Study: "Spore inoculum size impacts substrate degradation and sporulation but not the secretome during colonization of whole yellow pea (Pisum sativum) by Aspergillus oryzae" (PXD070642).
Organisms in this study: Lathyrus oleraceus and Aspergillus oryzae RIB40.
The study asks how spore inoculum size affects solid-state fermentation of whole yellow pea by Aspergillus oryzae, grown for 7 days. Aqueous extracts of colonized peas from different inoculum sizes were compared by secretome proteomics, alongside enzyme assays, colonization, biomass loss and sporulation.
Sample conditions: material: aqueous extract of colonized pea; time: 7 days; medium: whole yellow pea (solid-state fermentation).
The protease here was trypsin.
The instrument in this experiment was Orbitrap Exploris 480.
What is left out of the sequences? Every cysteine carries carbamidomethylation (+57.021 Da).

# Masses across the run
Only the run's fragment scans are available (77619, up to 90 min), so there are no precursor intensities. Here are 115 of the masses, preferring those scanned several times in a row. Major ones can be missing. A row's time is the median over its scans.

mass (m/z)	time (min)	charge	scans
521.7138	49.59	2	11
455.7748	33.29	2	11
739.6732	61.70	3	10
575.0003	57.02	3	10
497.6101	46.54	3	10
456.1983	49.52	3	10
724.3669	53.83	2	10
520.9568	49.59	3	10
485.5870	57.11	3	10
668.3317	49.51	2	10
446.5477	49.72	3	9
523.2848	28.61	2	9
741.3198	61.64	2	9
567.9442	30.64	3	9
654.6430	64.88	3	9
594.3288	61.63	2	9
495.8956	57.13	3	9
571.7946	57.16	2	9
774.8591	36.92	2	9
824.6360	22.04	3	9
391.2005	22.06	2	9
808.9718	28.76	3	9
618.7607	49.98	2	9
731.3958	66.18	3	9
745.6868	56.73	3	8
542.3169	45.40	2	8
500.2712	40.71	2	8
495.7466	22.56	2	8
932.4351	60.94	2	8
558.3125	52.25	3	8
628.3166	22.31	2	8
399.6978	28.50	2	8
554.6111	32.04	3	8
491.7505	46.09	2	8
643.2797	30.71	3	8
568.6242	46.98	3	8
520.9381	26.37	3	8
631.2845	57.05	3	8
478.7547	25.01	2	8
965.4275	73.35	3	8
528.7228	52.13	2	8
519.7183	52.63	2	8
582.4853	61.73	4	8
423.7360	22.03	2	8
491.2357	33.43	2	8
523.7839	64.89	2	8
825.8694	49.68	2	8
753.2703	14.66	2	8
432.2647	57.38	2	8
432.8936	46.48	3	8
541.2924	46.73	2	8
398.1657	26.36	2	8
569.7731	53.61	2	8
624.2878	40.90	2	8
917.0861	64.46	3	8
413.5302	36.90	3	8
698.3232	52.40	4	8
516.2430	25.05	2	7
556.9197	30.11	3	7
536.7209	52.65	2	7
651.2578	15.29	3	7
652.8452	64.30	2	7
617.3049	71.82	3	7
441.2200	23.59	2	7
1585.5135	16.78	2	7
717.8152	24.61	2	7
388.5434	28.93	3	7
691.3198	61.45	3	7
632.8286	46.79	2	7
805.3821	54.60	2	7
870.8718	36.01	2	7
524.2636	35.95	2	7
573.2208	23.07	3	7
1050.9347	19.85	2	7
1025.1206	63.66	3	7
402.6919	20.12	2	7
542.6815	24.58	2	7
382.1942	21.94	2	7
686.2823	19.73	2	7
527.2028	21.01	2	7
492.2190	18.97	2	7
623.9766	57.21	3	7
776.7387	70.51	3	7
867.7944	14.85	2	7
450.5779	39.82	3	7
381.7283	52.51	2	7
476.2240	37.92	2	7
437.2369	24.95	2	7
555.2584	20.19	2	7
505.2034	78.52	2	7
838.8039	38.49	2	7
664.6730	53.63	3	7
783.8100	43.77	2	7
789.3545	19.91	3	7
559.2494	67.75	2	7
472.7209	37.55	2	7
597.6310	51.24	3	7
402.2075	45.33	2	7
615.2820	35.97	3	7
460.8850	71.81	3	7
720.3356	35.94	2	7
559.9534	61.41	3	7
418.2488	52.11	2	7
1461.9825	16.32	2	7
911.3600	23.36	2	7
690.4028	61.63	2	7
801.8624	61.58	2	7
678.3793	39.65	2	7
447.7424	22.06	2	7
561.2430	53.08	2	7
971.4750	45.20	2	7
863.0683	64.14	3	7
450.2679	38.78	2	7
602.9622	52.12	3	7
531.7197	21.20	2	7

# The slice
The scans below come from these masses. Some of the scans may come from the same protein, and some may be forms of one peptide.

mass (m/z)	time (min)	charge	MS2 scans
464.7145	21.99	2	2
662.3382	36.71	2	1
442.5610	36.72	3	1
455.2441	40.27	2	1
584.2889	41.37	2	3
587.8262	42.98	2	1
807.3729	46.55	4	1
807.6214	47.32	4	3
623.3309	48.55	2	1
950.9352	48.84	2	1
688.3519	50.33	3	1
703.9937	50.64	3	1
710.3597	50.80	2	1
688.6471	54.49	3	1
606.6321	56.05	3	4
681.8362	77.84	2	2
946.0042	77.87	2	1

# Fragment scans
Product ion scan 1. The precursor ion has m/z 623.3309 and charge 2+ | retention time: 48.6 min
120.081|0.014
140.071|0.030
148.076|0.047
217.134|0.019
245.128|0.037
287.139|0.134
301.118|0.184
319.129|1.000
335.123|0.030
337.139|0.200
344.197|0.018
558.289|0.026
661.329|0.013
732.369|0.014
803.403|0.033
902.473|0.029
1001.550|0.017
First choice: PFVVAAGGISDGR - 90%
Protein: DNA, SC012 (AO090012000044, Q2UDT0)
Fragment annotation:
120.081|0.014 imm F
140.071|0.030 ?
148.076|0.047 ?
217.134|0.019 a2
245.128|0.037 b2
287.139|0.134 ?
301.118|0.184 ?
319.129|1.000 ?
335.123|0.030 ?
337.139|0.200 ?
344.197|0.018 b3
558.289|0.026 ?
661.329|0.013 y7
732.369|0.014 y8
803.403|0.033 y9
902.473|0.029 y10
1001.550|0.017 y11

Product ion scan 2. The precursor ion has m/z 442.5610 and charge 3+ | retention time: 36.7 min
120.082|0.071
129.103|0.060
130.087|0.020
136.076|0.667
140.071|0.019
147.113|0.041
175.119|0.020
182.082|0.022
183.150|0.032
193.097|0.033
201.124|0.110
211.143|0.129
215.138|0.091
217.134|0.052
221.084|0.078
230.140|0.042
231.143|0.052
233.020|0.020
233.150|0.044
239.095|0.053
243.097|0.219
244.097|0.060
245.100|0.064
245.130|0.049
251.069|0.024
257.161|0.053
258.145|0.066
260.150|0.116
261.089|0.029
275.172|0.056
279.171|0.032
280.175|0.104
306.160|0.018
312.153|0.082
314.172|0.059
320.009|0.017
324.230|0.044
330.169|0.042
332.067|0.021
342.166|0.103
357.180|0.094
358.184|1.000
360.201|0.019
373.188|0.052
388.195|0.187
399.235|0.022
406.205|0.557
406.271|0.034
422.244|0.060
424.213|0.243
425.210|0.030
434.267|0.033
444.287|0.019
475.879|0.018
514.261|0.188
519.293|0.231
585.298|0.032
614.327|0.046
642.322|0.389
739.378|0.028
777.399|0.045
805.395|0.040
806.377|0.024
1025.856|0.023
First choice: RIEDAGYPFQK via the M+2 peak - 99%
Protein: Lactoylglutathione lyase (AO090003000140, Q2UM50)
Fragment annotation:
120.082|0.071 imm F
129.103|0.060 y1-H2O
130.087|0.020 y1-NH3
136.076|0.667 imm Y
140.071|0.019 ?
147.113|0.041 y1
175.119|0.020 ?
182.082|0.022 ?
183.150|0.032 ?
193.097|0.033 ?
201.124|0.110 ?
211.143|0.129 ?
215.138|0.091 ?
217.134|0.052 ?
221.084|0.078 ?
230.140|0.042 ?
231.143|0.052 ?
233.020|0.020 ?
233.150|0.044 ?
239.095|0.053 ?
243.097|0.219 ?
244.097|0.060 ?
245.100|0.064 ?
245.130|0.049 ?
251.069|0.024 ?
257.161|0.053 y2-H2O
258.145|0.066 y2-NH3
260.150|0.116 y4^2
261.089|0.029 ?
275.172|0.056 y2
279.171|0.032 ?
280.175|0.104 ?
306.160|0.018 ?
312.153|0.082 ?
314.172|0.059 ?
320.009|0.017 ?
324.230|0.044 ?
330.169|0.042 ?
332.067|0.021 ?
342.166|0.103 ?
357.180|0.094 ?
358.184|1.000 ?
360.201|0.019 ?
373.188|0.052 internal PFQ
388.195|0.187 ?
399.235|0.022 b3
406.205|0.557 ?
406.271|0.034 ?
422.244|0.060 y3
424.213|0.243 ?
425.210|0.030 ?
434.267|0.033 ?
444.287|0.019 ?
475.879|0.018 ?
514.261|0.188 b4
519.293|0.231 y4
585.298|0.032 b5
614.327|0.046 a6
642.322|0.389 b6
739.378|0.028 y6
777.399|0.045 ?
805.395|0.040 ?
806.377|0.024 ?
1025.856|0.023 ?

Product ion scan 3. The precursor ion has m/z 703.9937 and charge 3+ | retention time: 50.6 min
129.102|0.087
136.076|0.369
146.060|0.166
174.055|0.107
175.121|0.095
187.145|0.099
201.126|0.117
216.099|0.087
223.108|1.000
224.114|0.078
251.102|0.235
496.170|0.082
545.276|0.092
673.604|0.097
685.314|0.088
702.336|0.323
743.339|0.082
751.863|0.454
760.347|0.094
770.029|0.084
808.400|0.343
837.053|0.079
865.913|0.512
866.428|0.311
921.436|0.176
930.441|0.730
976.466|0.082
First choice: SYEDIVNQEVTEEENRR - 90%
Protein: DNA, SC012 (AO090012000044, Q2UDT0)
Fragment annotation:
129.102|0.087 ?
136.076|0.369 imm Y
146.060|0.166 ?
174.055|0.107 ?
175.121|0.095 y1
187.145|0.099 ?
201.126|0.117 ?
216.099|0.087 ?
223.108|1.000 a2
224.114|0.078 a2 isotope
251.102|0.235 b2
496.170|0.082 ?
545.276|0.092 ?
673.604|0.097 ?
685.314|0.088 ?
702.336|0.323 y11^2
743.339|0.082 y12-NH3^2
751.863|0.454 y12^2
760.347|0.094 ?
770.029|0.084 ?
808.400|0.343 y13^2
837.053|0.079 ?
865.913|0.512 y14^2
866.428|0.311 ?
921.436|0.176 y15-H2O^2
930.441|0.730 y15^2
976.466|0.082 ?

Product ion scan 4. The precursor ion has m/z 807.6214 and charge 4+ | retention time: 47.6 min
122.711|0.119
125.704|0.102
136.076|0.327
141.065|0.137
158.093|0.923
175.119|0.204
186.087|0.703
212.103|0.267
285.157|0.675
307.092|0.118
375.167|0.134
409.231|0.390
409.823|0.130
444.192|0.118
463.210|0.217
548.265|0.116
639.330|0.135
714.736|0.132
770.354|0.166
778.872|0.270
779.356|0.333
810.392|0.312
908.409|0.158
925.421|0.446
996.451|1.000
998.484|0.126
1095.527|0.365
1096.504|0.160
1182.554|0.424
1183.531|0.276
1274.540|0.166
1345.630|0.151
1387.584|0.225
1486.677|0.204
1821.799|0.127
First choice: NAVLELTHNYGTENDPNYSVAN[Deamidated]GNTEPHR - 85%; else something else - 15%
Protein: Lactoylglutathione lyase (AO090003000140, Q2UM50)
Fragment annotation:
122.711|0.119 ?
125.704|0.102 ?
136.076|0.327 imm Y
141.065|0.137 ?
158.093|0.923 a2
175.119|0.204 y1
186.087|0.703 b2
212.103|0.267 internal PN
285.157|0.675 b3
307.092|0.118 ?
375.167|0.134 internal PNY
409.231|0.390 y3
409.823|0.130 ?
444.192|0.118 ?
463.210|0.217 y8^2
548.265|0.116 y10^2
639.330|0.135 y5
714.736|0.132 ?
770.354|0.166 b14-NH3^2
778.872|0.270 b14^2
779.356|0.333 ?
810.392|0.312 y7
908.409|0.158 ?
925.421|0.446 y8
996.451|1.000 y9
998.484|0.126 ?
1095.527|0.365 y10
1096.504|0.160 ?
1182.554|0.424 y11
1183.531|0.276 ?
1274.540|0.166 ?
1345.630|0.151 y12
1387.584|0.225 ?
1486.677|0.204 ?
1821.799|0.127 ?

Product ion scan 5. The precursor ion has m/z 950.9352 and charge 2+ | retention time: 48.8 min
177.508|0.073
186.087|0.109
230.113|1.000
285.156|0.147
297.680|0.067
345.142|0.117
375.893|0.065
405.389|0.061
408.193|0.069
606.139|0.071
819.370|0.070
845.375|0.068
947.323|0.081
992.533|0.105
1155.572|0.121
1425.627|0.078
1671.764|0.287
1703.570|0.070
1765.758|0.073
First choice: NAVLELTHNYGTENDPN - 90%
Protein: Lactoylglutathione lyase (AO090003000140, Q2UM50)
Fragment annotation:
177.508|0.073 ?
186.087|0.109 b2
230.113|1.000 y2
285.156|0.147 b3
297.680|0.067 ?
345.142|0.117 y3
375.893|0.065 ?
405.389|0.061 ?
408.193|0.069 ?
606.139|0.071 ?
819.370|0.070 ?
845.375|0.068 ?
947.323|0.081 ?
992.533|0.105 b9
1155.572|0.121 b10
1425.627|0.078 ?
1671.764|0.287 b15
1703.570|0.070 ?
1765.758|0.073 ?

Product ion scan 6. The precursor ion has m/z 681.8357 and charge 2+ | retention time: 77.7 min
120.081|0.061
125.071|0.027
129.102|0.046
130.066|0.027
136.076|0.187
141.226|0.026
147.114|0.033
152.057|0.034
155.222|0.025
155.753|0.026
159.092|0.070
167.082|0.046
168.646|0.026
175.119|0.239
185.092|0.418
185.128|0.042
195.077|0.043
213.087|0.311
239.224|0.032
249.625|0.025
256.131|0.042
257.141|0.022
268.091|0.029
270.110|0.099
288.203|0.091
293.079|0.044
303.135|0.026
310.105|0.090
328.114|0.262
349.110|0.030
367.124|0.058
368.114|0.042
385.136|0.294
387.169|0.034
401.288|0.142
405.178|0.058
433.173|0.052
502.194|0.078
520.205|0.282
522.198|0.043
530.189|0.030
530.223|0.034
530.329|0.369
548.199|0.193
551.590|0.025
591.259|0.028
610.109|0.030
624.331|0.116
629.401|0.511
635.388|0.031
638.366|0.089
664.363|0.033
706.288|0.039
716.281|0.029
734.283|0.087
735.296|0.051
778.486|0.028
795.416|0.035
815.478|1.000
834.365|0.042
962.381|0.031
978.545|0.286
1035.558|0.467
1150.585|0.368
First choice: DPDGYWVELIR - 99%
Protein: Lactoylglutathione lyase (AO090003000140, Q2UM50)
Fragment annotation:
120.081|0.061 ?
125.071|0.027 ?
129.102|0.046 ?
130.066|0.027 ?
136.076|0.187 imm Y
141.226|0.026 ?
147.114|0.033 ?
152.057|0.034 ?
155.222|0.025 ?
155.753|0.026 ?
159.092|0.070 imm W
167.082|0.046 ?
168.646|0.026 ?
175.119|0.239 y1
185.092|0.418 a2
185.128|0.042 ?
195.077|0.043 b2-H2O
213.087|0.311 b2
239.224|0.032 ?
249.625|0.025 ?
256.131|0.042 ?
257.141|0.022 ?
268.091|0.029 ?
270.110|0.099 internal PDG
288.203|0.091 y2
293.079|0.044 ?
303.135|0.026 ?
310.105|0.090 b3-H2O
328.114|0.262 b3
349.110|0.030 ?
367.124|0.058 b4-H2O
368.114|0.042 ?
385.136|0.294 b4
387.169|0.034 ?
401.288|0.142 y3
405.178|0.058 ?
433.173|0.052 internal PDGY
502.194|0.078 ?
520.205|0.282 a5
522.198|0.043 internal DGYW
530.189|0.030 b5-H2O
530.223|0.034 ?
530.329|0.369 y4
548.199|0.193 b5
551.590|0.025 ?
591.259|0.028 ?
610.109|0.030 ?
624.331|0.116 y10^2
629.401|0.511 y5
635.388|0.031 ?
638.366|0.089 ?
664.363|0.033 ?
706.288|0.039 a6
716.281|0.029 ?
734.283|0.087 b6
735.296|0.051 ?
778.486|0.028 ?
795.416|0.035 ?
815.478|1.000 y6
834.365|0.042 ?
962.381|0.031 b8
978.545|0.286 y7
1035.558|0.467 y8
1150.585|0.368 y9

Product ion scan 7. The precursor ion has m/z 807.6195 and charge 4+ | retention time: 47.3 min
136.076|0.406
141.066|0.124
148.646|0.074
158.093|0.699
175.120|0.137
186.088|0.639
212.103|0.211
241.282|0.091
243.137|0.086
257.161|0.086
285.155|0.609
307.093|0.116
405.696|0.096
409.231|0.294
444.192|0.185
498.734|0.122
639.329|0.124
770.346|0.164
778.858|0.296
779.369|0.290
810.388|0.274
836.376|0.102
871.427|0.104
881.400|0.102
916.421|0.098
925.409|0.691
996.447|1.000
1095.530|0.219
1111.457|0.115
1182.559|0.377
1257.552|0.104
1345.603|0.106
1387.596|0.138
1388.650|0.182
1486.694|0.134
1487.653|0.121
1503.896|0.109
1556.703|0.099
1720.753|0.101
The same precursor as scan 4 and at about the same time. Shared peaks include scan 4's y3, y5, y7, y8, y9, y10, y11 and y12.
First choice: NAVLELTHNYGTENDPNYSVAN[Deamidated]GNTEPHR - 90%
Protein: Lactoylglutathione lyase (AO090003000140, Q2UM50)
Fragment annotation:
136.076|0.406 imm Y
141.066|0.124 ?
148.646|0.074 ?
158.093|0.699 a2
175.120|0.137 y1
186.088|0.639 b2
212.103|0.211 internal PN
241.282|0.091 ?
243.137|0.086 ?
257.161|0.086 a3
285.155|0.609 b3
307.093|0.116 ?
405.696|0.096 y7^2
409.231|0.294 y3
444.192|0.185 ?
498.734|0.122 y9^2
639.329|0.124 y5
770.346|0.164 b14-NH3^2
778.858|0.296 b14^2
779.369|0.290 ?
810.388|0.274 y7
836.376|0.102 b15^2
871.427|0.104 ?
881.400|0.102 ?
916.421|0.098 ?
925.409|0.691 y8
996.447|1.000 y9
1095.530|0.219 y10
1111.457|0.115 ?
1182.559|0.377 y11
1257.552|0.104 ?
1345.603|0.106 y12
1387.596|0.138 ?
1388.650|0.182 ?
1486.694|0.134 ?
1487.653|0.121 ?
1503.896|0.109 ?
1556.703|0.099 b14
1720.753|0.101 ?

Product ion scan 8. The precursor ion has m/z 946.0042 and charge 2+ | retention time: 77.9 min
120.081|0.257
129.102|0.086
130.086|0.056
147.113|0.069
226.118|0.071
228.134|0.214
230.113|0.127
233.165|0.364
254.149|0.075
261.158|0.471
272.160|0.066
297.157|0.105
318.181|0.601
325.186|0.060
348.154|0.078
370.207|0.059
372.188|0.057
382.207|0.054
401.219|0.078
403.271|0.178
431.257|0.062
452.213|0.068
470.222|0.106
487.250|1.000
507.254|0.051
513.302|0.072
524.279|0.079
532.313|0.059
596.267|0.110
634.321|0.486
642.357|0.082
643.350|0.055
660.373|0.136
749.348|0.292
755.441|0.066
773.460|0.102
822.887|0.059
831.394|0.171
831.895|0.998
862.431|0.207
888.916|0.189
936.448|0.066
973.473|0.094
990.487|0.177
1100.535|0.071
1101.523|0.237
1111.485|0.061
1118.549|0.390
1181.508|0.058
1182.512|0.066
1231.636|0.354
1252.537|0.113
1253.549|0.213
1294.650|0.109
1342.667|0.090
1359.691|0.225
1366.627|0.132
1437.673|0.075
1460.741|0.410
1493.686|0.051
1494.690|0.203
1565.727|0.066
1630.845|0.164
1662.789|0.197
First choice: FLGLTQIQQLDFPENK - 99%
Protein: Lactoylglutathione lyase (AO090003000140, Q2UM50)
Fragment annotation:
120.081|0.257 imm F
129.102|0.086 y1-H2O
130.086|0.056 y1-NH3
147.113|0.069 y1
226.118|0.071 ?
228.134|0.214 ?
230.113|0.127 internal TQ
233.165|0.364 a2
254.149|0.075 internal GLT-H2O
261.158|0.471 b2
272.160|0.066 internal GLT
297.157|0.105 ?
318.181|0.601 b3
325.186|0.060 ?
348.154|0.078 ?
370.207|0.059 internal QIQ
372.188|0.057 y3-H2O
382.207|0.054 ?
401.219|0.078 ?
403.271|0.178 ?
431.257|0.062 ?
452.213|0.068 ?
470.222|0.106 y4-NH3
487.250|1.000 y4
507.254|0.051 ?
513.302|0.072 ?
524.279|0.079 ?
532.313|0.059 b5
596.267|0.110 ?
634.321|0.486 y5
642.357|0.082 b6-H2O
643.350|0.055 b6-NH3
660.373|0.136 b6
749.348|0.292 y6
755.441|0.066 b7-H2O
773.460|0.102 b7
822.887|0.059 ?
831.394|0.171 ?
831.895|0.998 ?
862.431|0.207 y7
888.916|0.189 ?
936.448|0.066 ?
973.473|0.094 y8-NH3
990.487|0.177 y8
1100.535|0.071 y9-H2O
1101.523|0.237 y9-NH3
1111.485|0.061 ?
1118.549|0.390 y9
1181.508|0.058 ?
1182.512|0.066 ?
1231.636|0.354 y10
1252.537|0.113 ?
1253.549|0.213 ?
1294.650|0.109 ?
1342.667|0.090 y11-NH3
1359.691|0.225 y11
1366.627|0.132 ?
1437.673|0.075 ?
1460.741|0.410 y12
1493.686|0.051 ?
1494.690|0.203 ?
1565.727|0.066 ?
1630.845|0.164 b14
1662.789|0.197 ?

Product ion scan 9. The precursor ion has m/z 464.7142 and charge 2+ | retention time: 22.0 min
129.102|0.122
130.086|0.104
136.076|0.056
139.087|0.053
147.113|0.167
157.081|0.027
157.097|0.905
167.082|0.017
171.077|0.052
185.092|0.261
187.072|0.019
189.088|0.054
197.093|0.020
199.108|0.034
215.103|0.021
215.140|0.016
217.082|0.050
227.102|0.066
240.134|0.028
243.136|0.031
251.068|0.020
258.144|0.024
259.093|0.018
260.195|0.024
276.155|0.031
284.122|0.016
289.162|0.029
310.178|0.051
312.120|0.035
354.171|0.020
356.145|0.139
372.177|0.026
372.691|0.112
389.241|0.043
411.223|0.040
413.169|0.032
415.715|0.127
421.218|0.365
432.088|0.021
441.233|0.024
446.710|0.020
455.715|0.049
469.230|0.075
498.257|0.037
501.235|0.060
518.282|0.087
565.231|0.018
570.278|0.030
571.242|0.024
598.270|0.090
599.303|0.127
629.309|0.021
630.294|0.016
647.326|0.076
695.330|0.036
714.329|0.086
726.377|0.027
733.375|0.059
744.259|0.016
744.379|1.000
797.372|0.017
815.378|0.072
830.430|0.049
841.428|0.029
First choice: [Acetyl]-ATDTSTYK - 99%
Protein: Lactoylglutathione lyase (AO090003000140, Q2UM50)
Fragment annotation:
129.102|0.122 y1-H2O
130.086|0.104 y1-NH3
136.076|0.056 imm Y
139.087|0.053 ?
147.113|0.167 y1
157.081|0.027 ?
157.097|0.905 ?
167.082|0.017 ?
171.077|0.052 ?
185.092|0.261 ?
187.072|0.019 ?
189.088|0.054 ?
197.093|0.020 b2-H2O
199.108|0.034 ?
215.103|0.021 b2
215.140|0.016 ?
217.082|0.050 ?
227.102|0.066 ?
240.134|0.028 ?
243.136|0.031 ?
251.068|0.020 ?
258.144|0.024 ?
259.093|0.018 ?
260.195|0.024 ?
276.155|0.031 ?
284.122|0.016 ?
289.162|0.029 ?
310.178|0.051 y2
312.120|0.035 b3-H2O
354.171|0.020 ?
356.145|0.139 ?
372.177|0.026 ?
372.691|0.112 ?
389.241|0.043 ?
411.223|0.040 y3
413.169|0.032 b4-H2O
415.715|0.127 ?
421.218|0.365 ?
432.088|0.021 ?
441.233|0.024 ?
446.710|0.020 ?
455.715|0.049 precursor-H2O^2
469.230|0.075 ?
498.257|0.037 y4
501.235|0.060 ?
518.282|0.087 ?
565.231|0.018 ?
570.278|0.030 ?
571.242|0.024 ?
598.270|0.090 ?
599.303|0.127 y5
629.309|0.021 ?
630.294|0.016 ?
647.326|0.076 ?
695.330|0.036 ?
714.329|0.086 y6
726.377|0.027 ?
733.375|0.059 ?
744.259|0.016 ?
744.379|1.000 ?
797.372|0.017 y7-H2O
815.378|0.072 y7
830.430|0.049 ?
841.428|0.029 ?

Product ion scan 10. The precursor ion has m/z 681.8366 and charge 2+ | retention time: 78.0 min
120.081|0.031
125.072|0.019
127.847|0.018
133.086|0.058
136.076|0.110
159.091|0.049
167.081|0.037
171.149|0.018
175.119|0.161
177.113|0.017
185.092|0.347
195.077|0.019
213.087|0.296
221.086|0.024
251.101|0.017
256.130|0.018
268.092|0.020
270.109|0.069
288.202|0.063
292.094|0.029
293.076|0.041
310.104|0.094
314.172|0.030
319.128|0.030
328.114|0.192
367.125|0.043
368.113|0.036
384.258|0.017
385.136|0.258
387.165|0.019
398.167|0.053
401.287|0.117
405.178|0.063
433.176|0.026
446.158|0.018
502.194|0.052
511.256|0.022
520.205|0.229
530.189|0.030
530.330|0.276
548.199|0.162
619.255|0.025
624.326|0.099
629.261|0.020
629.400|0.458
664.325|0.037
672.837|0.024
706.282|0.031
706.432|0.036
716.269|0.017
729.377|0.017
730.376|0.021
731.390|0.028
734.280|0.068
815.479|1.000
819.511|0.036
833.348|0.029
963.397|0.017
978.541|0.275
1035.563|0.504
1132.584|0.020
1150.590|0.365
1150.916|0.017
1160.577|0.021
Same precursor as scan 6 and at about the same time. Shared peaks include that scan's y3, y4, y5, y6, y7, y8, y9 and y10^2.
First choice: DPDGYWVELIR - 99%
Protein: Lactoylglutathione lyase (AO090003000140, Q2UM50)
Fragment annotation:
120.081|0.031 ?
125.072|0.019 ?
127.847|0.018 ?
133.086|0.058 ?
136.076|0.110 imm Y
159.091|0.049 imm W
167.081|0.037 ?
171.149|0.018 ?
175.119|0.161 y1
177.113|0.017 ?
185.092|0.347 a2
195.077|0.019 b2-H2O
213.087|0.296 b2
221.086|0.024 ?
251.101|0.017 ?
256.130|0.018 ?
268.092|0.020 ?
270.109|0.069 internal PDG
288.202|0.063 y2
292.094|0.029 ?
293.076|0.041 ?
310.104|0.094 b3-H2O
314.172|0.030 ?
319.128|0.030 ?
328.114|0.192 b3
367.125|0.043 b4-H2O
368.113|0.036 ?
384.258|0.017 y3-NH3
385.136|0.258 b4
387.165|0.019 ?
398.167|0.053 ?
401.287|0.117 y3
405.178|0.063 ?
433.176|0.026 ?
446.158|0.018 ?
502.194|0.052 ?
511.256|0.022 ?
520.205|0.229 a5
530.189|0.030 b5-H2O
530.330|0.276 y4
548.199|0.162 b5
619.255|0.025 internal PDGYW
624.326|0.099 y10^2
629.261|0.020 ?
629.400|0.458 y5
664.325|0.037 ?
672.837|0.024 precursor-H2O^2
706.282|0.031 a6
706.432|0.036 ?
716.269|0.017 b6-H2O
729.377|0.017 ?
730.376|0.021 ?
731.390|0.028 ?
734.280|0.068 b6
815.479|1.000 y6
819.511|0.036 ?
833.348|0.029 b7
963.397|0.017 ?
978.541|0.275 y7
1035.563|0.504 y8
1132.584|0.020 y9-H2O
1150.590|0.365 y9
1150.916|0.017 ?
1160.577|0.021 ?

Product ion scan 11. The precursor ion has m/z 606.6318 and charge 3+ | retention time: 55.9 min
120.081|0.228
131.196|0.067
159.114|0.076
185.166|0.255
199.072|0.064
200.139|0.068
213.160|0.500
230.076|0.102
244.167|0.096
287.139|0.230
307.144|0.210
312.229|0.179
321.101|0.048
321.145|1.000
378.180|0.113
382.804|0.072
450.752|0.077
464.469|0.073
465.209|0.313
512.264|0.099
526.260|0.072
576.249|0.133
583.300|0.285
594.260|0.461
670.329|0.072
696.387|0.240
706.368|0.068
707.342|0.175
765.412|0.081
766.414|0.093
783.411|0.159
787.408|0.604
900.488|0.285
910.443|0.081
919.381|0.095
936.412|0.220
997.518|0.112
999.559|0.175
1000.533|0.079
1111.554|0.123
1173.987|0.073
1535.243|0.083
First choice: GFGHIAISVDNIESACK - 99%
Protein: Lactoylglutathione lyase (AO090003000140, Q2UM50)
Fragment annotation:
120.081|0.228 imm F
131.196|0.067 ?
159.114|0.076 ?
185.166|0.255 ?
199.072|0.064 ?
200.139|0.068 ?
213.160|0.500 ?
230.076|0.102 ?
244.167|0.096 ?
287.139|0.230 ?
307.144|0.210 y2
312.229|0.179 ?
321.101|0.048 ?
321.145|1.000 ?
378.180|0.113 y3
382.804|0.072 ?
450.752|0.077 ?
464.469|0.073 ?
465.209|0.313 y4
512.264|0.099 b5
526.260|0.072 ?
576.249|0.133 y5-H2O
583.300|0.285 b6
594.260|0.461 y5
670.329|0.072 ?
696.387|0.240 b7
706.368|0.068 ?
707.342|0.175 y6
765.412|0.081 b8-H2O
766.414|0.093 ?
783.411|0.159 b8
787.408|0.604 ?
900.488|0.285 ?
910.443|0.081 ?
919.381|0.095 y8-NH3
936.412|0.220 y8
997.518|0.112 b10
999.559|0.175 ?
1000.533|0.079 ?
1111.554|0.123 b11
1173.987|0.073 ?
1535.243|0.083 ?

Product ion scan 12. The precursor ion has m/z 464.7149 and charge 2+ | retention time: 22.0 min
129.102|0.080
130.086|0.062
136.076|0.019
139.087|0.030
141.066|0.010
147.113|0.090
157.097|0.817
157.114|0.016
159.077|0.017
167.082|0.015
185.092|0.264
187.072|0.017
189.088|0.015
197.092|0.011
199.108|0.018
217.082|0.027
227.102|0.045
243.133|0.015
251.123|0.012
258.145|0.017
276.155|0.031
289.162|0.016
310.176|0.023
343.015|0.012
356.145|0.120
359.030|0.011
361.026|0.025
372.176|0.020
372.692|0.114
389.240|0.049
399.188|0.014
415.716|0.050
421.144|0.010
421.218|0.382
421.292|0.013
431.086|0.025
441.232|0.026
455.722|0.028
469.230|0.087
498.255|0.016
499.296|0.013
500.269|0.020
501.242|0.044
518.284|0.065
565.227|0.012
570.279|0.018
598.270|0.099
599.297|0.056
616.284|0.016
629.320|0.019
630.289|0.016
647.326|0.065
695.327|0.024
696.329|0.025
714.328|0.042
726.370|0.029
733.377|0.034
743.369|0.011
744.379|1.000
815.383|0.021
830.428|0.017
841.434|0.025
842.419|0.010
Same precursor as scan 9 and at about the same time. Recurring here: scan 9's y1, y2, y4, y5, y6 and y7.
First choice: [Acetyl]-ATDTSTYK - 90%
Protein: Lactoylglutathione lyase (AO090003000140, Q2UM50)
Fragment annotation:
129.102|0.080 y1-H2O
130.086|0.062 y1-NH3
136.076|0.019 imm Y
139.087|0.030 ?
141.066|0.010 ?
147.113|0.090 y1
157.097|0.817 ?
157.114|0.016 ?
159.077|0.017 ?
167.082|0.015 ?
185.092|0.264 ?
187.072|0.017 ?
189.088|0.015 ?
197.092|0.011 b2-H2O
199.108|0.018 ?
217.082|0.027 ?
227.102|0.045 ?
243.133|0.015 ?
251.123|0.012 ?
258.145|0.017 ?
276.155|0.031 ?
289.162|0.016 ?
310.176|0.023 y2
343.015|0.012 ?
356.145|0.120 ?
359.030|0.011 ?
361.026|0.025 ?
372.176|0.020 ?
372.692|0.114 ?
389.240|0.049 ?
399.188|0.014 y7-H2O^2
415.716|0.050 ?
421.144|0.010 ?
421.218|0.382 ?
421.292|0.013 ?
431.086|0.025 ?
441.232|0.026 ?
455.722|0.028 ?
469.230|0.087 ?
498.255|0.016 y4
499.296|0.013 ?
500.269|0.020 ?
501.242|0.044 ?
518.284|0.065 ?
565.227|0.012 ?
570.279|0.018 ?
598.270|0.099 ?
599.297|0.056 y5
616.284|0.016 ?
629.320|0.019 ?
630.289|0.016 ?
647.326|0.065 ?
695.327|0.024 ?
696.329|0.025 y6-H2O
714.328|0.042 y6
726.370|0.029 ?
733.377|0.034 ?
743.369|0.011 ?
744.379|1.000 ?
815.383|0.021 y7
830.428|0.017 ?
841.434|0.025 ?
842.419|0.010 ?

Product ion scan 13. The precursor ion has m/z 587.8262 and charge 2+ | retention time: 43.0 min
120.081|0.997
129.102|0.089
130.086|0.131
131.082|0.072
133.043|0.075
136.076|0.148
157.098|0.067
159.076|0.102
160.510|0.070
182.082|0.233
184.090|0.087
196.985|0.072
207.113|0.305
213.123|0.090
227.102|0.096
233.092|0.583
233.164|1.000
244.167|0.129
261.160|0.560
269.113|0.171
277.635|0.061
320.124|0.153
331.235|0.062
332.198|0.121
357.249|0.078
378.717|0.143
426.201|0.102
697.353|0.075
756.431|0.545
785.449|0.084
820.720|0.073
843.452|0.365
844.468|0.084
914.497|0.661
First choice: FLASPEAQIAK - 90%
Protein: DNA, SC012 (AO090012000044, Q2UDT0)
Fragment annotation:
120.081|0.997 imm F
129.102|0.089 y1-H2O
130.086|0.131 y1-NH3
131.082|0.072 internal AS-CO
133.043|0.075 ?
136.076|0.148 ?
157.098|0.067 ?
159.076|0.102 internal AS
160.510|0.070 ?
182.082|0.233 ?
184.090|0.087 ?
196.985|0.072 ?
207.113|0.305 ?
213.123|0.090 ?
227.102|0.096 internal PE
233.092|0.583 ?
233.164|1.000 a2
244.167|0.129 ?
261.160|0.560 b2
269.113|0.171 ?
277.635|0.061 ?
320.124|0.153 ?
331.235|0.062 y3
332.198|0.121 b3
357.249|0.078 ?
378.717|0.143 y7^2
426.201|0.102 internal PEAQ
697.353|0.075 ?
756.431|0.545 y7
785.449|0.084 ?
820.720|0.073 ?
843.452|0.365 y8
844.468|0.084 ?
914.497|0.661 y9

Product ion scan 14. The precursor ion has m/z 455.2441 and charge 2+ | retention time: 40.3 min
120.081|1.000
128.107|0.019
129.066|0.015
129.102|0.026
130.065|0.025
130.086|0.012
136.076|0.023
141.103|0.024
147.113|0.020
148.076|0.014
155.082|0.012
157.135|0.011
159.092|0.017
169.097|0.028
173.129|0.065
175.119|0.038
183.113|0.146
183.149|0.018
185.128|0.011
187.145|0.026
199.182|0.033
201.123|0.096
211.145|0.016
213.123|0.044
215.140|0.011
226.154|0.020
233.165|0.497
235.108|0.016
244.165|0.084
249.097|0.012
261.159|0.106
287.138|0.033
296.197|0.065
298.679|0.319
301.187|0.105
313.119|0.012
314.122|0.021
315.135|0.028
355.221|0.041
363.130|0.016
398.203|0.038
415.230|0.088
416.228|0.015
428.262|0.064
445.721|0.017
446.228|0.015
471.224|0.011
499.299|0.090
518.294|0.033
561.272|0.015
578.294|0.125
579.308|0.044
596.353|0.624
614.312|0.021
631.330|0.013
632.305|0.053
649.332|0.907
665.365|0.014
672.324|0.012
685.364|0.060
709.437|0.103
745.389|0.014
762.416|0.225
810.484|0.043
First choice: FLAYNGPK - 99%
Protein: Lactoylglutathione lyase (AO090003000140, Q2UM50)
Fragment annotation:
120.081|1.000 imm F
128.107|0.019 ?
129.066|0.015 ?
129.102|0.026 y1-H2O
130.065|0.025 ?
130.086|0.012 y1-NH3
136.076|0.023 imm Y
141.103|0.024 ?
147.113|0.020 y1
148.076|0.014 ?
155.082|0.012 internal GP
157.135|0.011 internal LA-CO
159.092|0.017 ?
169.097|0.028 ?
173.129|0.065 ?
175.119|0.038 ?
183.113|0.146 ?
183.149|0.018 ?
185.128|0.011 internal LA
187.145|0.026 ?
199.182|0.033 ?
201.123|0.096 ?
211.145|0.016 ?
213.123|0.044 ?
215.140|0.011 ?
226.154|0.020 y2-H2O
233.165|0.497 a2
235.108|0.016 internal AY
244.165|0.084 y2
249.097|0.012 ?
261.159|0.106 b2
287.138|0.033 ?
296.197|0.065 ?
298.679|0.319 ?
301.187|0.105 y3
313.119|0.012 ?
314.122|0.021 ?
315.135|0.028 ?
355.221|0.041 ?
363.130|0.016 ?
398.203|0.038 y4-NH3
415.230|0.088 y4
416.228|0.015 ?
428.262|0.064 ?
445.721|0.017 ?
446.228|0.015 ?
471.224|0.011 ?
499.299|0.090 ?
518.294|0.033 ?
561.272|0.015 y5-NH3
578.294|0.125 y5
579.308|0.044 ?
596.353|0.624 ?
614.312|0.021 ?
631.330|0.013 ?
632.305|0.053 y6-NH3
649.332|0.907 y6
665.365|0.014 ?
672.324|0.012 ?
685.364|0.060 ?
709.437|0.103 ?
745.389|0.014 y7-NH3
762.416|0.225 y7
810.484|0.043 ?

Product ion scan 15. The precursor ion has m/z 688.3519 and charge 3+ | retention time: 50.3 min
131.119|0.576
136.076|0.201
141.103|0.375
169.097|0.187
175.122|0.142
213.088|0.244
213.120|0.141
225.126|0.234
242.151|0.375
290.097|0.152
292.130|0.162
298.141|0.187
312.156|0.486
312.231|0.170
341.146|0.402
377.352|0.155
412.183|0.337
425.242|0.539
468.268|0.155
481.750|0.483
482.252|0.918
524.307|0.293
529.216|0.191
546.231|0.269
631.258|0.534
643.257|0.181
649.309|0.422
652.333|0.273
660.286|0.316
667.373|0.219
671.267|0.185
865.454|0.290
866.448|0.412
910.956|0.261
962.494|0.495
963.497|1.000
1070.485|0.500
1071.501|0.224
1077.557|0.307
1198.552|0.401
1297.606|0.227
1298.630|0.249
First choice: LQPDVLVVQGCDAGGHGLAR via the M+1 peak - 90%
Protein: DNA, SC012 (AO090012000044, Q2UDT0)
Fragment annotation:
131.119|0.576 ?
136.076|0.201 ?
141.103|0.375 ?
169.097|0.187 ?
175.122|0.142 y1
213.088|0.244 ?
213.120|0.141 ?
225.126|0.234 b2-NH3
242.151|0.375 b2
290.097|0.152 ?
292.130|0.162 ?
298.141|0.187 ?
312.156|0.486 internal PDV
312.231|0.170 internal VLV
341.146|0.402 internal QPD
377.352|0.155 ?
412.183|0.337 ?
425.242|0.539 internal PDVL
468.268|0.155 ?
481.750|0.483 ?
482.252|0.918 ?
524.307|0.293 internal PDVLV
529.216|0.191 ?
546.231|0.269 ?
631.258|0.534 ?
643.257|0.181 ?
649.309|0.422 y13^2
652.333|0.273 ?
660.286|0.316 ?
667.373|0.219 y7
671.267|0.185 ?
865.454|0.290 ?
866.448|0.412 ?
910.956|0.261 y18^2
962.494|0.495 ?
963.497|1.000 ?
1070.485|0.500 y11
1071.501|0.224 ?
1077.557|0.307 ?
1198.552|0.401 y12
1297.606|0.227 y13
1298.630|0.249 ?

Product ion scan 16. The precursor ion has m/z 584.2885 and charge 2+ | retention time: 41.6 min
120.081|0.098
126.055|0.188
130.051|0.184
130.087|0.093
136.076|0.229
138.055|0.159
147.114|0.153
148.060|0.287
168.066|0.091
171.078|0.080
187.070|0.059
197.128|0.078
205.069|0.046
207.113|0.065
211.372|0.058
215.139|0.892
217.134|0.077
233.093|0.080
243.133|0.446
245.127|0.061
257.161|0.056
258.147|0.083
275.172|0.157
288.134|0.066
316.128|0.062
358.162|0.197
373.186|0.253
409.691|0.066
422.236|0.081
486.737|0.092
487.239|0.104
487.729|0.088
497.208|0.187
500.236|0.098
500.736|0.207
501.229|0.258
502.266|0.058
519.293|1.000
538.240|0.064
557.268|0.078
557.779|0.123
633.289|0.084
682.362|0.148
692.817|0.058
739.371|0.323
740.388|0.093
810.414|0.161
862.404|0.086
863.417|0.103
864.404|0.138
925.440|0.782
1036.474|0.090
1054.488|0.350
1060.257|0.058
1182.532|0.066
First choice: IEDAGYPFQK - 99%
Protein: Lactoylglutathione lyase (AO090003000140, Q2UM50)
Fragment annotation:
120.081|0.098 imm F
126.055|0.188 ?
130.051|0.184 ?
130.087|0.093 y1-NH3
136.076|0.229 imm Y
138.055|0.159 ?
147.114|0.153 y1
148.060|0.287 ?
168.066|0.091 ?
171.078|0.080 ?
187.070|0.059 internal DA
197.128|0.078 ?
205.069|0.046 ?
207.113|0.065 ?
211.372|0.058 ?
215.139|0.892 a2
217.134|0.077 internal PF-CO
233.093|0.080 ?
243.133|0.446 b2
245.127|0.061 internal PF
257.161|0.056 y2-H2O
258.147|0.083 y2-NH3
275.172|0.157 y2
288.134|0.066 ?
316.128|0.062 ?
358.162|0.197 b3
373.186|0.253 internal PFQ
409.691|0.066 ?
422.236|0.081 y3
486.737|0.092 ?
487.239|0.104 ?
487.729|0.088 ?
497.208|0.187 ?
500.236|0.098 ?
500.736|0.207 ?
501.229|0.258 ?
502.266|0.058 y4-NH3
519.293|1.000 y4
538.240|0.064 ?
557.268|0.078 ?
557.779|0.123 ?
633.289|0.084 ?
682.362|0.148 y5
692.817|0.058 ?
739.371|0.323 y6
740.388|0.093 ?
810.414|0.161 y7
862.404|0.086 ?
863.417|0.103 ?
864.404|0.138 ?
925.440|0.782 y8
1036.474|0.090 y9-H2O
1054.488|0.350 y9
1060.257|0.058 ?
1182.532|0.066 ?

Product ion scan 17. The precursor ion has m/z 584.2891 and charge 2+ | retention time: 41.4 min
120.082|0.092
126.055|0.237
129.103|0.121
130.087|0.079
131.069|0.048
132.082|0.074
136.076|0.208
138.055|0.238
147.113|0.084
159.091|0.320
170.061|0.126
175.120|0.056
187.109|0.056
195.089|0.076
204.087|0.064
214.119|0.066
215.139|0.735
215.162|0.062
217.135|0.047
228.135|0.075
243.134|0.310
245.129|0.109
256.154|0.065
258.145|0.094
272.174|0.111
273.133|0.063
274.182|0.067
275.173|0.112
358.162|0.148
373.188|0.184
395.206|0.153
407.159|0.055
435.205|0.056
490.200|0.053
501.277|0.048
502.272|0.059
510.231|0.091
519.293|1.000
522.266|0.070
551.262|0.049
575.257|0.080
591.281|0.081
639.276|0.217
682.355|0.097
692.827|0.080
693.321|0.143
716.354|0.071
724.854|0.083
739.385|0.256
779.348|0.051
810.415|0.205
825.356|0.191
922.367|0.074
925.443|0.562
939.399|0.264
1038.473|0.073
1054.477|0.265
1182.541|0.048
Same precursor as scan 16 and at about the same time. Recurring here: that scan's y1, y2, y4, y5, y6, y7, y8 and y9.
First choice: IEDAGYPFQK - 99%
Protein: Lactoylglutathione lyase (AO090003000140, Q2UM50)
Fragment annotation:
120.082|0.092 imm F
126.055|0.237 ?
129.103|0.121 y1-H2O
130.087|0.079 y1-NH3
131.069|0.048 ?
132.082|0.074 ?
136.076|0.208 imm Y
138.055|0.238 ?
147.113|0.084 y1
159.091|0.320 ?
170.061|0.126 ?
175.120|0.056 ?
187.109|0.056 ?
195.089|0.076 ?
204.087|0.064 ?
214.119|0.066 ?
215.139|0.735 a2
215.162|0.062 ?
217.135|0.047 internal PF-CO
228.135|0.075 ?
243.134|0.310 b2
245.129|0.109 internal PF
256.154|0.065 ?
258.145|0.094 y2-NH3
272.174|0.111 ?
273.133|0.063 ?
274.182|0.067 ?
275.173|0.112 y2
358.162|0.148 b3
373.188|0.184 internal PFQ
395.206|0.153 ?
407.159|0.055 internal DAGY
435.205|0.056 ?
490.200|0.053 ?
501.277|0.048 ?
502.272|0.059 y4-NH3
510.231|0.091 ?
519.293|1.000 y4
522.266|0.070 ?
551.262|0.049 ?
575.257|0.080 ?
591.281|0.081 ?
639.276|0.217 ?
682.355|0.097 y5
692.827|0.080 ?
693.321|0.143 ?
716.354|0.071 ?
724.854|0.083 ?
739.385|0.256 y6
779.348|0.051 ?
810.415|0.205 y7
825.356|0.191 ?
922.367|0.074 ?
925.443|0.562 y8
939.399|0.264 ?
1038.473|0.073 ?
1054.477|0.265 y9
1182.541|0.048 ?
Further peaks fit a co-eluting peptide: GAVNWEDGYR (2+), giving 175.120 (y1) | 228.135 (b3) | 395.206 (y3) | 510.231 (y4) | 639.276 (y5) | 825.356 (y6) | 939.399 (y7) | 1038.473 (y8)

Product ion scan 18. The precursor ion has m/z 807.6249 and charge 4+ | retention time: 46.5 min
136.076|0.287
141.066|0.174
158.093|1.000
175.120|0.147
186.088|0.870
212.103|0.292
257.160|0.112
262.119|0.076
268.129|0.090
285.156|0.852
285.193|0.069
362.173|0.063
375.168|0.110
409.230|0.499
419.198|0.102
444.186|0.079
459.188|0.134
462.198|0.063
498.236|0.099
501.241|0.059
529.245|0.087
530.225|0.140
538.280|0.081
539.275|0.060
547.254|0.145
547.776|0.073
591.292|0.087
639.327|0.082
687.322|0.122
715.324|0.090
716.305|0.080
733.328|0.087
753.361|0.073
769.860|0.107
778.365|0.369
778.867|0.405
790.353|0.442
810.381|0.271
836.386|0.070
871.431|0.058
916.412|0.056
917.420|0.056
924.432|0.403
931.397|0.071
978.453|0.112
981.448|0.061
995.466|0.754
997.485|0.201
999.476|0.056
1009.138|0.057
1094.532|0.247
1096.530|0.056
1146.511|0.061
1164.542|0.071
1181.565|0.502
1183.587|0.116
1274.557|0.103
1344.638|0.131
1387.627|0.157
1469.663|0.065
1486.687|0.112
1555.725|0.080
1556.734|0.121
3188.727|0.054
First choice: NAVLELTHNYGTENDPNYSVANGNTEPHR via the M+1 peak - 99%
Protein: Lactoylglutathione lyase (AO090003000140, Q2UM50)
Fragment annotation:
136.076|0.287 imm Y
141.066|0.174 ?
158.093|1.000 a2
175.120|0.147 y1
186.088|0.870 b2
212.103|0.292 internal PN
257.160|0.112 a3
262.119|0.076 ?
268.129|0.090 b3-NH3
285.156|0.852 b3
285.193|0.069 ?
362.173|0.063 ?
375.168|0.110 internal PNY
409.230|0.499 y3
419.198|0.102 ?
444.186|0.079 ?
459.188|0.134 ?
462.198|0.063 internal PNYS
498.236|0.099 y9^2
501.241|0.059 ?
529.245|0.087 ?
530.225|0.140 ?
538.280|0.081 y4
539.275|0.060 ?
547.254|0.145 ?
547.776|0.073 y10^2
591.292|0.087 y11^2
639.327|0.082 y5
687.322|0.122 ?
715.324|0.090 ?
716.305|0.080 ?
733.328|0.087 ?
753.361|0.073 y6
769.860|0.107 b14-H2O^2
778.365|0.369 y14^2
778.867|0.405 b14^2
790.353|0.442 ?
810.381|0.271 y7
836.386|0.070 b15^2
871.431|0.058 ?
916.412|0.056 ?
917.420|0.056 ?
924.432|0.403 y8
931.397|0.071 ?
978.453|0.112 y9-NH3
981.448|0.061 y26^3
995.466|0.754 y9
997.485|0.201 ?
999.476|0.056 ?
1009.138|0.057 ?
1094.532|0.247 y10
1096.530|0.056 ?
1146.511|0.061 ?
1164.542|0.071 y11-NH3
1181.565|0.502 y11
1183.587|0.116 ?
1274.557|0.103 ?
1344.638|0.131 y12
1387.627|0.157 ?
1469.663|0.065 ?
1486.687|0.112 ?
1555.725|0.080 y14
1556.734|0.121 b14
3188.727|0.054 ?

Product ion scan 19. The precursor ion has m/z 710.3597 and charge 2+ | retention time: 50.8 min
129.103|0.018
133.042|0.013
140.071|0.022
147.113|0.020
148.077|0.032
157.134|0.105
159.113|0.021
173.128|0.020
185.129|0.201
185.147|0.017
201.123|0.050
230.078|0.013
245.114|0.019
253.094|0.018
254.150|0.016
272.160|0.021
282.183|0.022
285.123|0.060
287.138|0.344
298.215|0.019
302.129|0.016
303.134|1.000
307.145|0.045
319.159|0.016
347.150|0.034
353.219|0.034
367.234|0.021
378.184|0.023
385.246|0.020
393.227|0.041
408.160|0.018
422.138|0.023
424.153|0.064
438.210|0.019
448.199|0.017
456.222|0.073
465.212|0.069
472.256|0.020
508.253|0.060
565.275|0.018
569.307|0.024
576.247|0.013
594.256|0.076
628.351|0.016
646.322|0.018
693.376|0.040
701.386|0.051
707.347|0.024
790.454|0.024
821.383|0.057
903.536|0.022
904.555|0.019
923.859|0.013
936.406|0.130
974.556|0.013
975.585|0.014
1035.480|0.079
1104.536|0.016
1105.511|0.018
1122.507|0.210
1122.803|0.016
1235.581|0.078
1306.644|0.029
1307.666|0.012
Compared with scan 11, this peptide measures about 398.17 Da lighter. The peaks in common include scan 11's y2, y3, y4, y5, y6 and y8. Shifted by that mass: scan 11's b6 to 185.129 (b2 here), b7 to 298.215 (b3 here), b8 to 385.246 (b4 here).
First choice: IAISVDNIESACK - 99%
Protein: Lactoylglutathione lyase (AO090003000140, Q2UM50)
Fragment annotation:
129.103|0.018 y1-H2O
133.042|0.013 imm C(cam)
140.071|0.022 ?
147.113|0.020 y1
148.077|0.032 ?
157.134|0.105 a2
159.113|0.021 ?
173.128|0.020 ?
185.129|0.201 b2
185.147|0.017 ?
201.123|0.050 ?
230.078|0.013 ?
245.114|0.019 ?
253.094|0.018 ?
254.150|0.016 internal AIS-H2O
272.160|0.021 internal AIS
282.183|0.022 ?
285.123|0.060 ?
287.138|0.344 ?
298.215|0.019 b3
302.129|0.016 ?
303.134|1.000 ?
307.145|0.045 y2
319.159|0.016 ?
347.150|0.034 ?
353.219|0.034 ?
367.234|0.021 b4-H2O
378.184|0.023 y3
385.246|0.020 b4
393.227|0.041 ?
408.160|0.018 ?
422.138|0.023 ?
424.153|0.064 ?
438.210|0.019 ?
448.199|0.017 ?
456.222|0.073 ?
465.212|0.069 y4
472.256|0.020 ?
508.253|0.060 ?
565.275|0.018 ?
569.307|0.024 ?
576.247|0.013 y5-H2O
594.256|0.076 y5
628.351|0.016 ?
646.322|0.018 ?
693.376|0.040 ?
701.386|0.051 ?
707.347|0.024 y6
790.454|0.024 ?
821.383|0.057 y7
903.536|0.022 ?
904.555|0.019 ?
923.859|0.013 ?
936.406|0.130 y8
974.556|0.013 ?
975.585|0.014 ?
1035.480|0.079 y9
1104.536|0.016 ?
1105.511|0.018 ?
1122.507|0.210 y10
1122.803|0.016 ?
1235.581|0.078 y11
1306.644|0.029 y12
1307.666|0.012 ?

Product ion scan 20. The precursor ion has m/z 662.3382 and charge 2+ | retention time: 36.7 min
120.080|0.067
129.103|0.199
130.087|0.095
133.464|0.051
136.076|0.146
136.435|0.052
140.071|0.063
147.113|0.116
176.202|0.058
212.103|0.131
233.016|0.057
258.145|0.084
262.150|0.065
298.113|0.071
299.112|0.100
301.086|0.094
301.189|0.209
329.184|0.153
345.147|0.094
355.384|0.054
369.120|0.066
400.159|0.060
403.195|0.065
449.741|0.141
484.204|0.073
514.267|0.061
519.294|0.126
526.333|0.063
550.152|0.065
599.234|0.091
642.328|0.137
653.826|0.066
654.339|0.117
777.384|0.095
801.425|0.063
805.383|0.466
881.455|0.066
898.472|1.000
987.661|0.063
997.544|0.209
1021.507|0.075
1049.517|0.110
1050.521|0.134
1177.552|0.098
Against scan 17, the neutral mass is about 156.10 Da heavier. Recurring here: that scan's y1 and y4. Moved by the same mass: that scan's b3 to 514.267 (b4 here).
First choice: RIEDAGYPFQK - 99%
Protein: Lactoylglutathione lyase (AO090003000140, Q2UM50)
Fragment annotation:
120.080|0.067 imm F
129.103|0.199 y1-H2O
130.087|0.095 y1-NH3
133.464|0.051 ?
136.076|0.146 imm Y
136.435|0.052 ?
140.071|0.063 ?
147.113|0.116 y1
176.202|0.058 ?
212.103|0.131 ?
233.016|0.057 ?
258.145|0.084 y2-NH3
262.150|0.065 ?
298.113|0.071 ?
299.112|0.100 ?
301.086|0.094 ?
301.189|0.209 ?
329.184|0.153 ?
345.147|0.094 ?
355.384|0.054 ?
369.120|0.066 ?
400.159|0.060 ?
403.195|0.065 b7^2
449.741|0.141 ?
484.204|0.073 ?
514.267|0.061 b4
519.294|0.126 y4
526.333|0.063 ?
550.152|0.065 ?
599.234|0.091 ?
642.328|0.137 b6
653.826|0.066 precursor-NH3^2
654.339|0.117 ?
777.384|0.095 ?
801.425|0.063 ?
805.383|0.466 b7
881.455|0.066 ?
898.472|1.000 ?
987.661|0.063 ?
997.544|0.209 ?
1021.507|0.075 a9
1049.517|0.110 b9
1050.521|0.134 b9 isotope
1177.552|0.098 b10

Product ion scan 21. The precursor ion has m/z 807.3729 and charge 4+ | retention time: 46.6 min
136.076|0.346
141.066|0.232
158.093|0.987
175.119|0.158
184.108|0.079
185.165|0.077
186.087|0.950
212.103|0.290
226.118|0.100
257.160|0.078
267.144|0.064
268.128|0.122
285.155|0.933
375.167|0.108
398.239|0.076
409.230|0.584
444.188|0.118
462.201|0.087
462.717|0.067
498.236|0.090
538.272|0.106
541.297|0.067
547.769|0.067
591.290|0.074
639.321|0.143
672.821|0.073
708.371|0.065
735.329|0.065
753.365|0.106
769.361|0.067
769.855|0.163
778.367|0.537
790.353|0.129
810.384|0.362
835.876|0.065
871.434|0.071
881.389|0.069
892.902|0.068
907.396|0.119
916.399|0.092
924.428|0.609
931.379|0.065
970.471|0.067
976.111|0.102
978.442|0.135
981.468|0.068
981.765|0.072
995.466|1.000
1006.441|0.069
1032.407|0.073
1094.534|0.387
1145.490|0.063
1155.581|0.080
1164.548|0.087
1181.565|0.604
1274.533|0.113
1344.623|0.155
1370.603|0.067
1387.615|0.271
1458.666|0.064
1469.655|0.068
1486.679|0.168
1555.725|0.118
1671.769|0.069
Relative to scan 7, the neutral mass is about 0.99 Da lighter. Shared peaks include scan 7's b2, b3, y1, y3, y5 and y7. Moved by the same mass, divided by the ion's charge: scan 7's y8 to 924.428, y9 to 995.466, y9^2 to 498.236, y10 to 1094.534, y11 to 1181.565.
First choice: NAVLELTHNYGTENDPNYSVANGNTEPHR - 99%
Protein: Lactoylglutathione lyase (AO090003000140, Q2UM50)
Fragment annotation:
136.076|0.346 imm Y
141.066|0.232 ?
158.093|0.987 a2
175.119|0.158 y1
184.108|0.079 internal PN-CO
185.165|0.077 ?
186.087|0.950 b2
212.103|0.290 internal PN
226.118|0.100 ?
257.160|0.078 a3
267.144|0.064 b3-H2O
268.128|0.122 b3-NH3
285.155|0.933 b3
375.167|0.108 internal PNY
398.239|0.076 b4
409.230|0.584 y3
444.188|0.118 ?
462.201|0.087 internal PNYS
462.717|0.067 y8^2
498.236|0.090 y9^2
538.272|0.106 y4
541.297|0.067 ?
547.769|0.067 y10^2
591.290|0.074 y11^2
639.321|0.143 y5
672.821|0.073 y12^2
708.371|0.065 ?
735.329|0.065 ?
753.365|0.106 y6
769.361|0.067 y14-H2O^2
769.855|0.163 ?
778.367|0.537 y14^2
790.353|0.129 ?
810.384|0.362 y7
835.876|0.065 y15^2
871.434|0.071 ?
881.389|0.069 ?
892.902|0.068 y16^2
907.396|0.119 y8-NH3
916.399|0.092 ?
924.428|0.609 y8
931.379|0.065 ?
970.471|0.067 ?
976.111|0.102 ?
978.442|0.135 y9-NH3
981.468|0.068 ?
981.765|0.072 ?
995.466|1.000 y9
1006.441|0.069 ?
1032.407|0.073 ?
1094.534|0.387 y10
1145.490|0.063 ?
1155.581|0.080 b10
1164.548|0.087 y11-NH3
1181.565|0.604 y11
1274.533|0.113 ?
1344.623|0.155 y12
1370.603|0.067 ?
1387.615|0.271 ?
1458.666|0.064 y13
1469.655|0.068 ?
1486.679|0.168 ?
1555.725|0.118 y14
1671.769|0.069 b15

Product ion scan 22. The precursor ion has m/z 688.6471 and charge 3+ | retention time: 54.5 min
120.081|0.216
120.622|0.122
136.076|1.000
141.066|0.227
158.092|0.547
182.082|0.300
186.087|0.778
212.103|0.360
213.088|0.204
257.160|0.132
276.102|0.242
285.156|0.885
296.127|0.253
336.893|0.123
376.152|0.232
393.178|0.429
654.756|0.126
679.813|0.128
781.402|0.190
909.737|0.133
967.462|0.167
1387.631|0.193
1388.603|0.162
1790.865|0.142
Relative to scan 5, this peptide measures about 163.06 Da heavier. Shared peaks include that scan's b2 and b3. Shifted by that mass: scan 5's y2 to 393.178 (y3 here).
First choice: NAVLELTHNYGTENDPNY - 90%
Protein: Lactoylglutathione lyase (AO090003000140, Q2UM50)
Fragment annotation:
120.081|0.216 ?
120.622|0.122 ?
136.076|1.000 imm Y
141.066|0.227 ?
158.092|0.547 a2
182.082|0.300 y1
186.087|0.778 b2
212.103|0.360 internal PN
213.088|0.204 internal DP
257.160|0.132 a3
276.102|0.242 ?
285.156|0.885 b3
296.127|0.253 y2
336.893|0.123 ?
376.152|0.232 y3-NH3
393.178|0.429 y3
654.756|0.126 ?
679.813|0.128 ?
781.402|0.190 ?
909.737|0.133 ?
967.462|0.167 ?
1387.631|0.193 ?
1388.603|0.162 ?
1790.865|0.142 ?

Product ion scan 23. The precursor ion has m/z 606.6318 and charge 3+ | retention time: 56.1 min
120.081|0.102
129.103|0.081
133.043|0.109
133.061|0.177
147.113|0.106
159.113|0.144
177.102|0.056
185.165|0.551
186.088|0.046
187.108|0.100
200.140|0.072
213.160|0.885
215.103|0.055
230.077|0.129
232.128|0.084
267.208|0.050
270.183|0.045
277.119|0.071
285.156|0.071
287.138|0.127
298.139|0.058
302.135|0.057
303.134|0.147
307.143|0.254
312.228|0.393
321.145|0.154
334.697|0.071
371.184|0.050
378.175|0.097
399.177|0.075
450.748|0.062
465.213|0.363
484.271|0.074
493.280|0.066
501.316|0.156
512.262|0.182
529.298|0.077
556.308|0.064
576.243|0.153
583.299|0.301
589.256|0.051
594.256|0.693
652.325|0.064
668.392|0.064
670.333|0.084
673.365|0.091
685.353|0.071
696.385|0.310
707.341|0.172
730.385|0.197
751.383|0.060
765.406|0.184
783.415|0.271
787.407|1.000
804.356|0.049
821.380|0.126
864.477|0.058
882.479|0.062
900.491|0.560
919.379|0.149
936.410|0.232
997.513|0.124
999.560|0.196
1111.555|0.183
The same precursor as scan 11 and at about the same time. Shared peaks include scan 11's b8, b10, b11, y2, y4, y5, y6 and y8.
First choice: GFGHIAISVDNIESACK - 99%
Protein: Lactoylglutathione lyase (AO090003000140, Q2UM50)
Fragment annotation:
120.081|0.102 imm F
129.103|0.081 y1-H2O
133.043|0.109 imm C(cam)
133.061|0.177 ?
147.113|0.106 y1
159.113|0.144 ?
177.102|0.056 a2
185.165|0.551 ?
186.088|0.046 ?
187.108|0.100 ?
200.140|0.072 ?
213.160|0.885 ?
215.103|0.055 ?
230.077|0.129 ?
232.128|0.084 ?
267.208|0.050 ?
270.183|0.045 ?
277.119|0.071 ?
285.156|0.071 ?
287.138|0.127 ?
298.139|0.058 ?
302.135|0.057 internal SVD
303.134|0.147 ?
307.143|0.254 y2
312.228|0.393 ?
321.145|0.154 ?
334.697|0.071 ?
371.184|0.050 a4
378.175|0.097 ?
399.177|0.075 b4
450.748|0.062 ?
465.213|0.363 y4
484.271|0.074 ?
493.280|0.066 ?
501.316|0.156 ?
512.262|0.182 b5
529.298|0.077 ?
556.308|0.064 ?
576.243|0.153 y5-H2O
583.299|0.301 b6
589.256|0.051 ?
594.256|0.693 y5
652.325|0.064 ?
668.392|0.064 a7
670.333|0.084 ?
673.365|0.091 ?
685.353|0.071 ?
696.385|0.310 b7
707.341|0.172 y6
730.385|0.197 ?
751.383|0.060 ?
765.406|0.184 b8-H2O
783.415|0.271 b8
787.407|1.000 ?
804.356|0.049 y7-NH3
821.380|0.126 y7
864.477|0.058 b9-H2O
882.479|0.062 b9
900.491|0.560 ?
919.379|0.149 y8-NH3
936.410|0.232 y8
997.513|0.124 b10
999.560|0.196 ?
1111.555|0.183 b11

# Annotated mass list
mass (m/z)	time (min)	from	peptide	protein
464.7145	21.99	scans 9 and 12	[Acetyl]-ATDTSTYK	Lactoylglutathione lyase (Q2UM50)
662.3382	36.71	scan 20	RIEDAGYPFQK	Lactoylglutathione lyase (Q2UM50)
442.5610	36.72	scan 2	RIEDAGYPFQK via the M+2 peak	Lactoylglutathione lyase (Q2UM50)
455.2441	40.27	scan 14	FLAYNGPK	Lactoylglutathione lyase (Q2UM50)
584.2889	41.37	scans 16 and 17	IEDAGYPFQK	Lactoylglutathione lyase (Q2UM50)
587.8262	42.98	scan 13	FLASPEAQIAK	DNA, SC012 (Q2UDT0)
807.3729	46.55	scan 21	NAVLELTHNYGTENDPNYSVANGNTEPHR	Lactoylglutathione lyase (Q2UM50)
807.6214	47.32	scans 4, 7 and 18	NAVLELTHNYGTENDPNYSVANGNTEPHR via the M+1 peak	Lactoylglutathione lyase (Q2UM50)
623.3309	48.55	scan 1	PFVVAAGGISDGR	DNA, SC012 (Q2UDT0)
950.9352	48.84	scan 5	NAVLELTHNYGTENDPN	Lactoylglutathione lyase (Q2UM50)
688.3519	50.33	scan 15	LQPDVLVVQGCDAGGHGLAR via the M+1 peak	DNA, SC012 (Q2UDT0)
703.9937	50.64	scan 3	SYEDIVNQEVTEEENRR	DNA, SC012 (Q2UDT0)
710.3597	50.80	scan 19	IAISVDNIESACK	Lactoylglutathione lyase (Q2UM50)
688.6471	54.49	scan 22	NAVLELTHNYGTENDPNY	Lactoylglutathione lyase (Q2UM50)
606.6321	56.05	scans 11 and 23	GFGHIAISVDNIESACK	Lactoylglutathione lyase (Q2UM50)
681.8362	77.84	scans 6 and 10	DPDGYWVELIR	Lactoylglutathione lyase (Q2UM50)
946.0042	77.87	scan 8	FLGLTQIQQLDFPENK	Lactoylglutathione lyase (Q2UM50)

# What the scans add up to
- Scans 1, 3, 13 and 15: 4 peptides of DNA, SC012 (AO090012000044, Q2UDT0). These scans cover residues 161-180, 209-221, 240-250 and 294-310 of its 370 residues.
- Scans 2, 4, 5, 6, 7, 8, 9, 10, 11, 12, 14, 16, 17, 18, 19, 20, 21, 22 and 23: 11 peptides of Lactoylglutathione lyase (AO090003000140, Q2UM50). These scans cover residues 2-9, 29-44, 49-56, 68-124 and 139-149 of its 318 residues.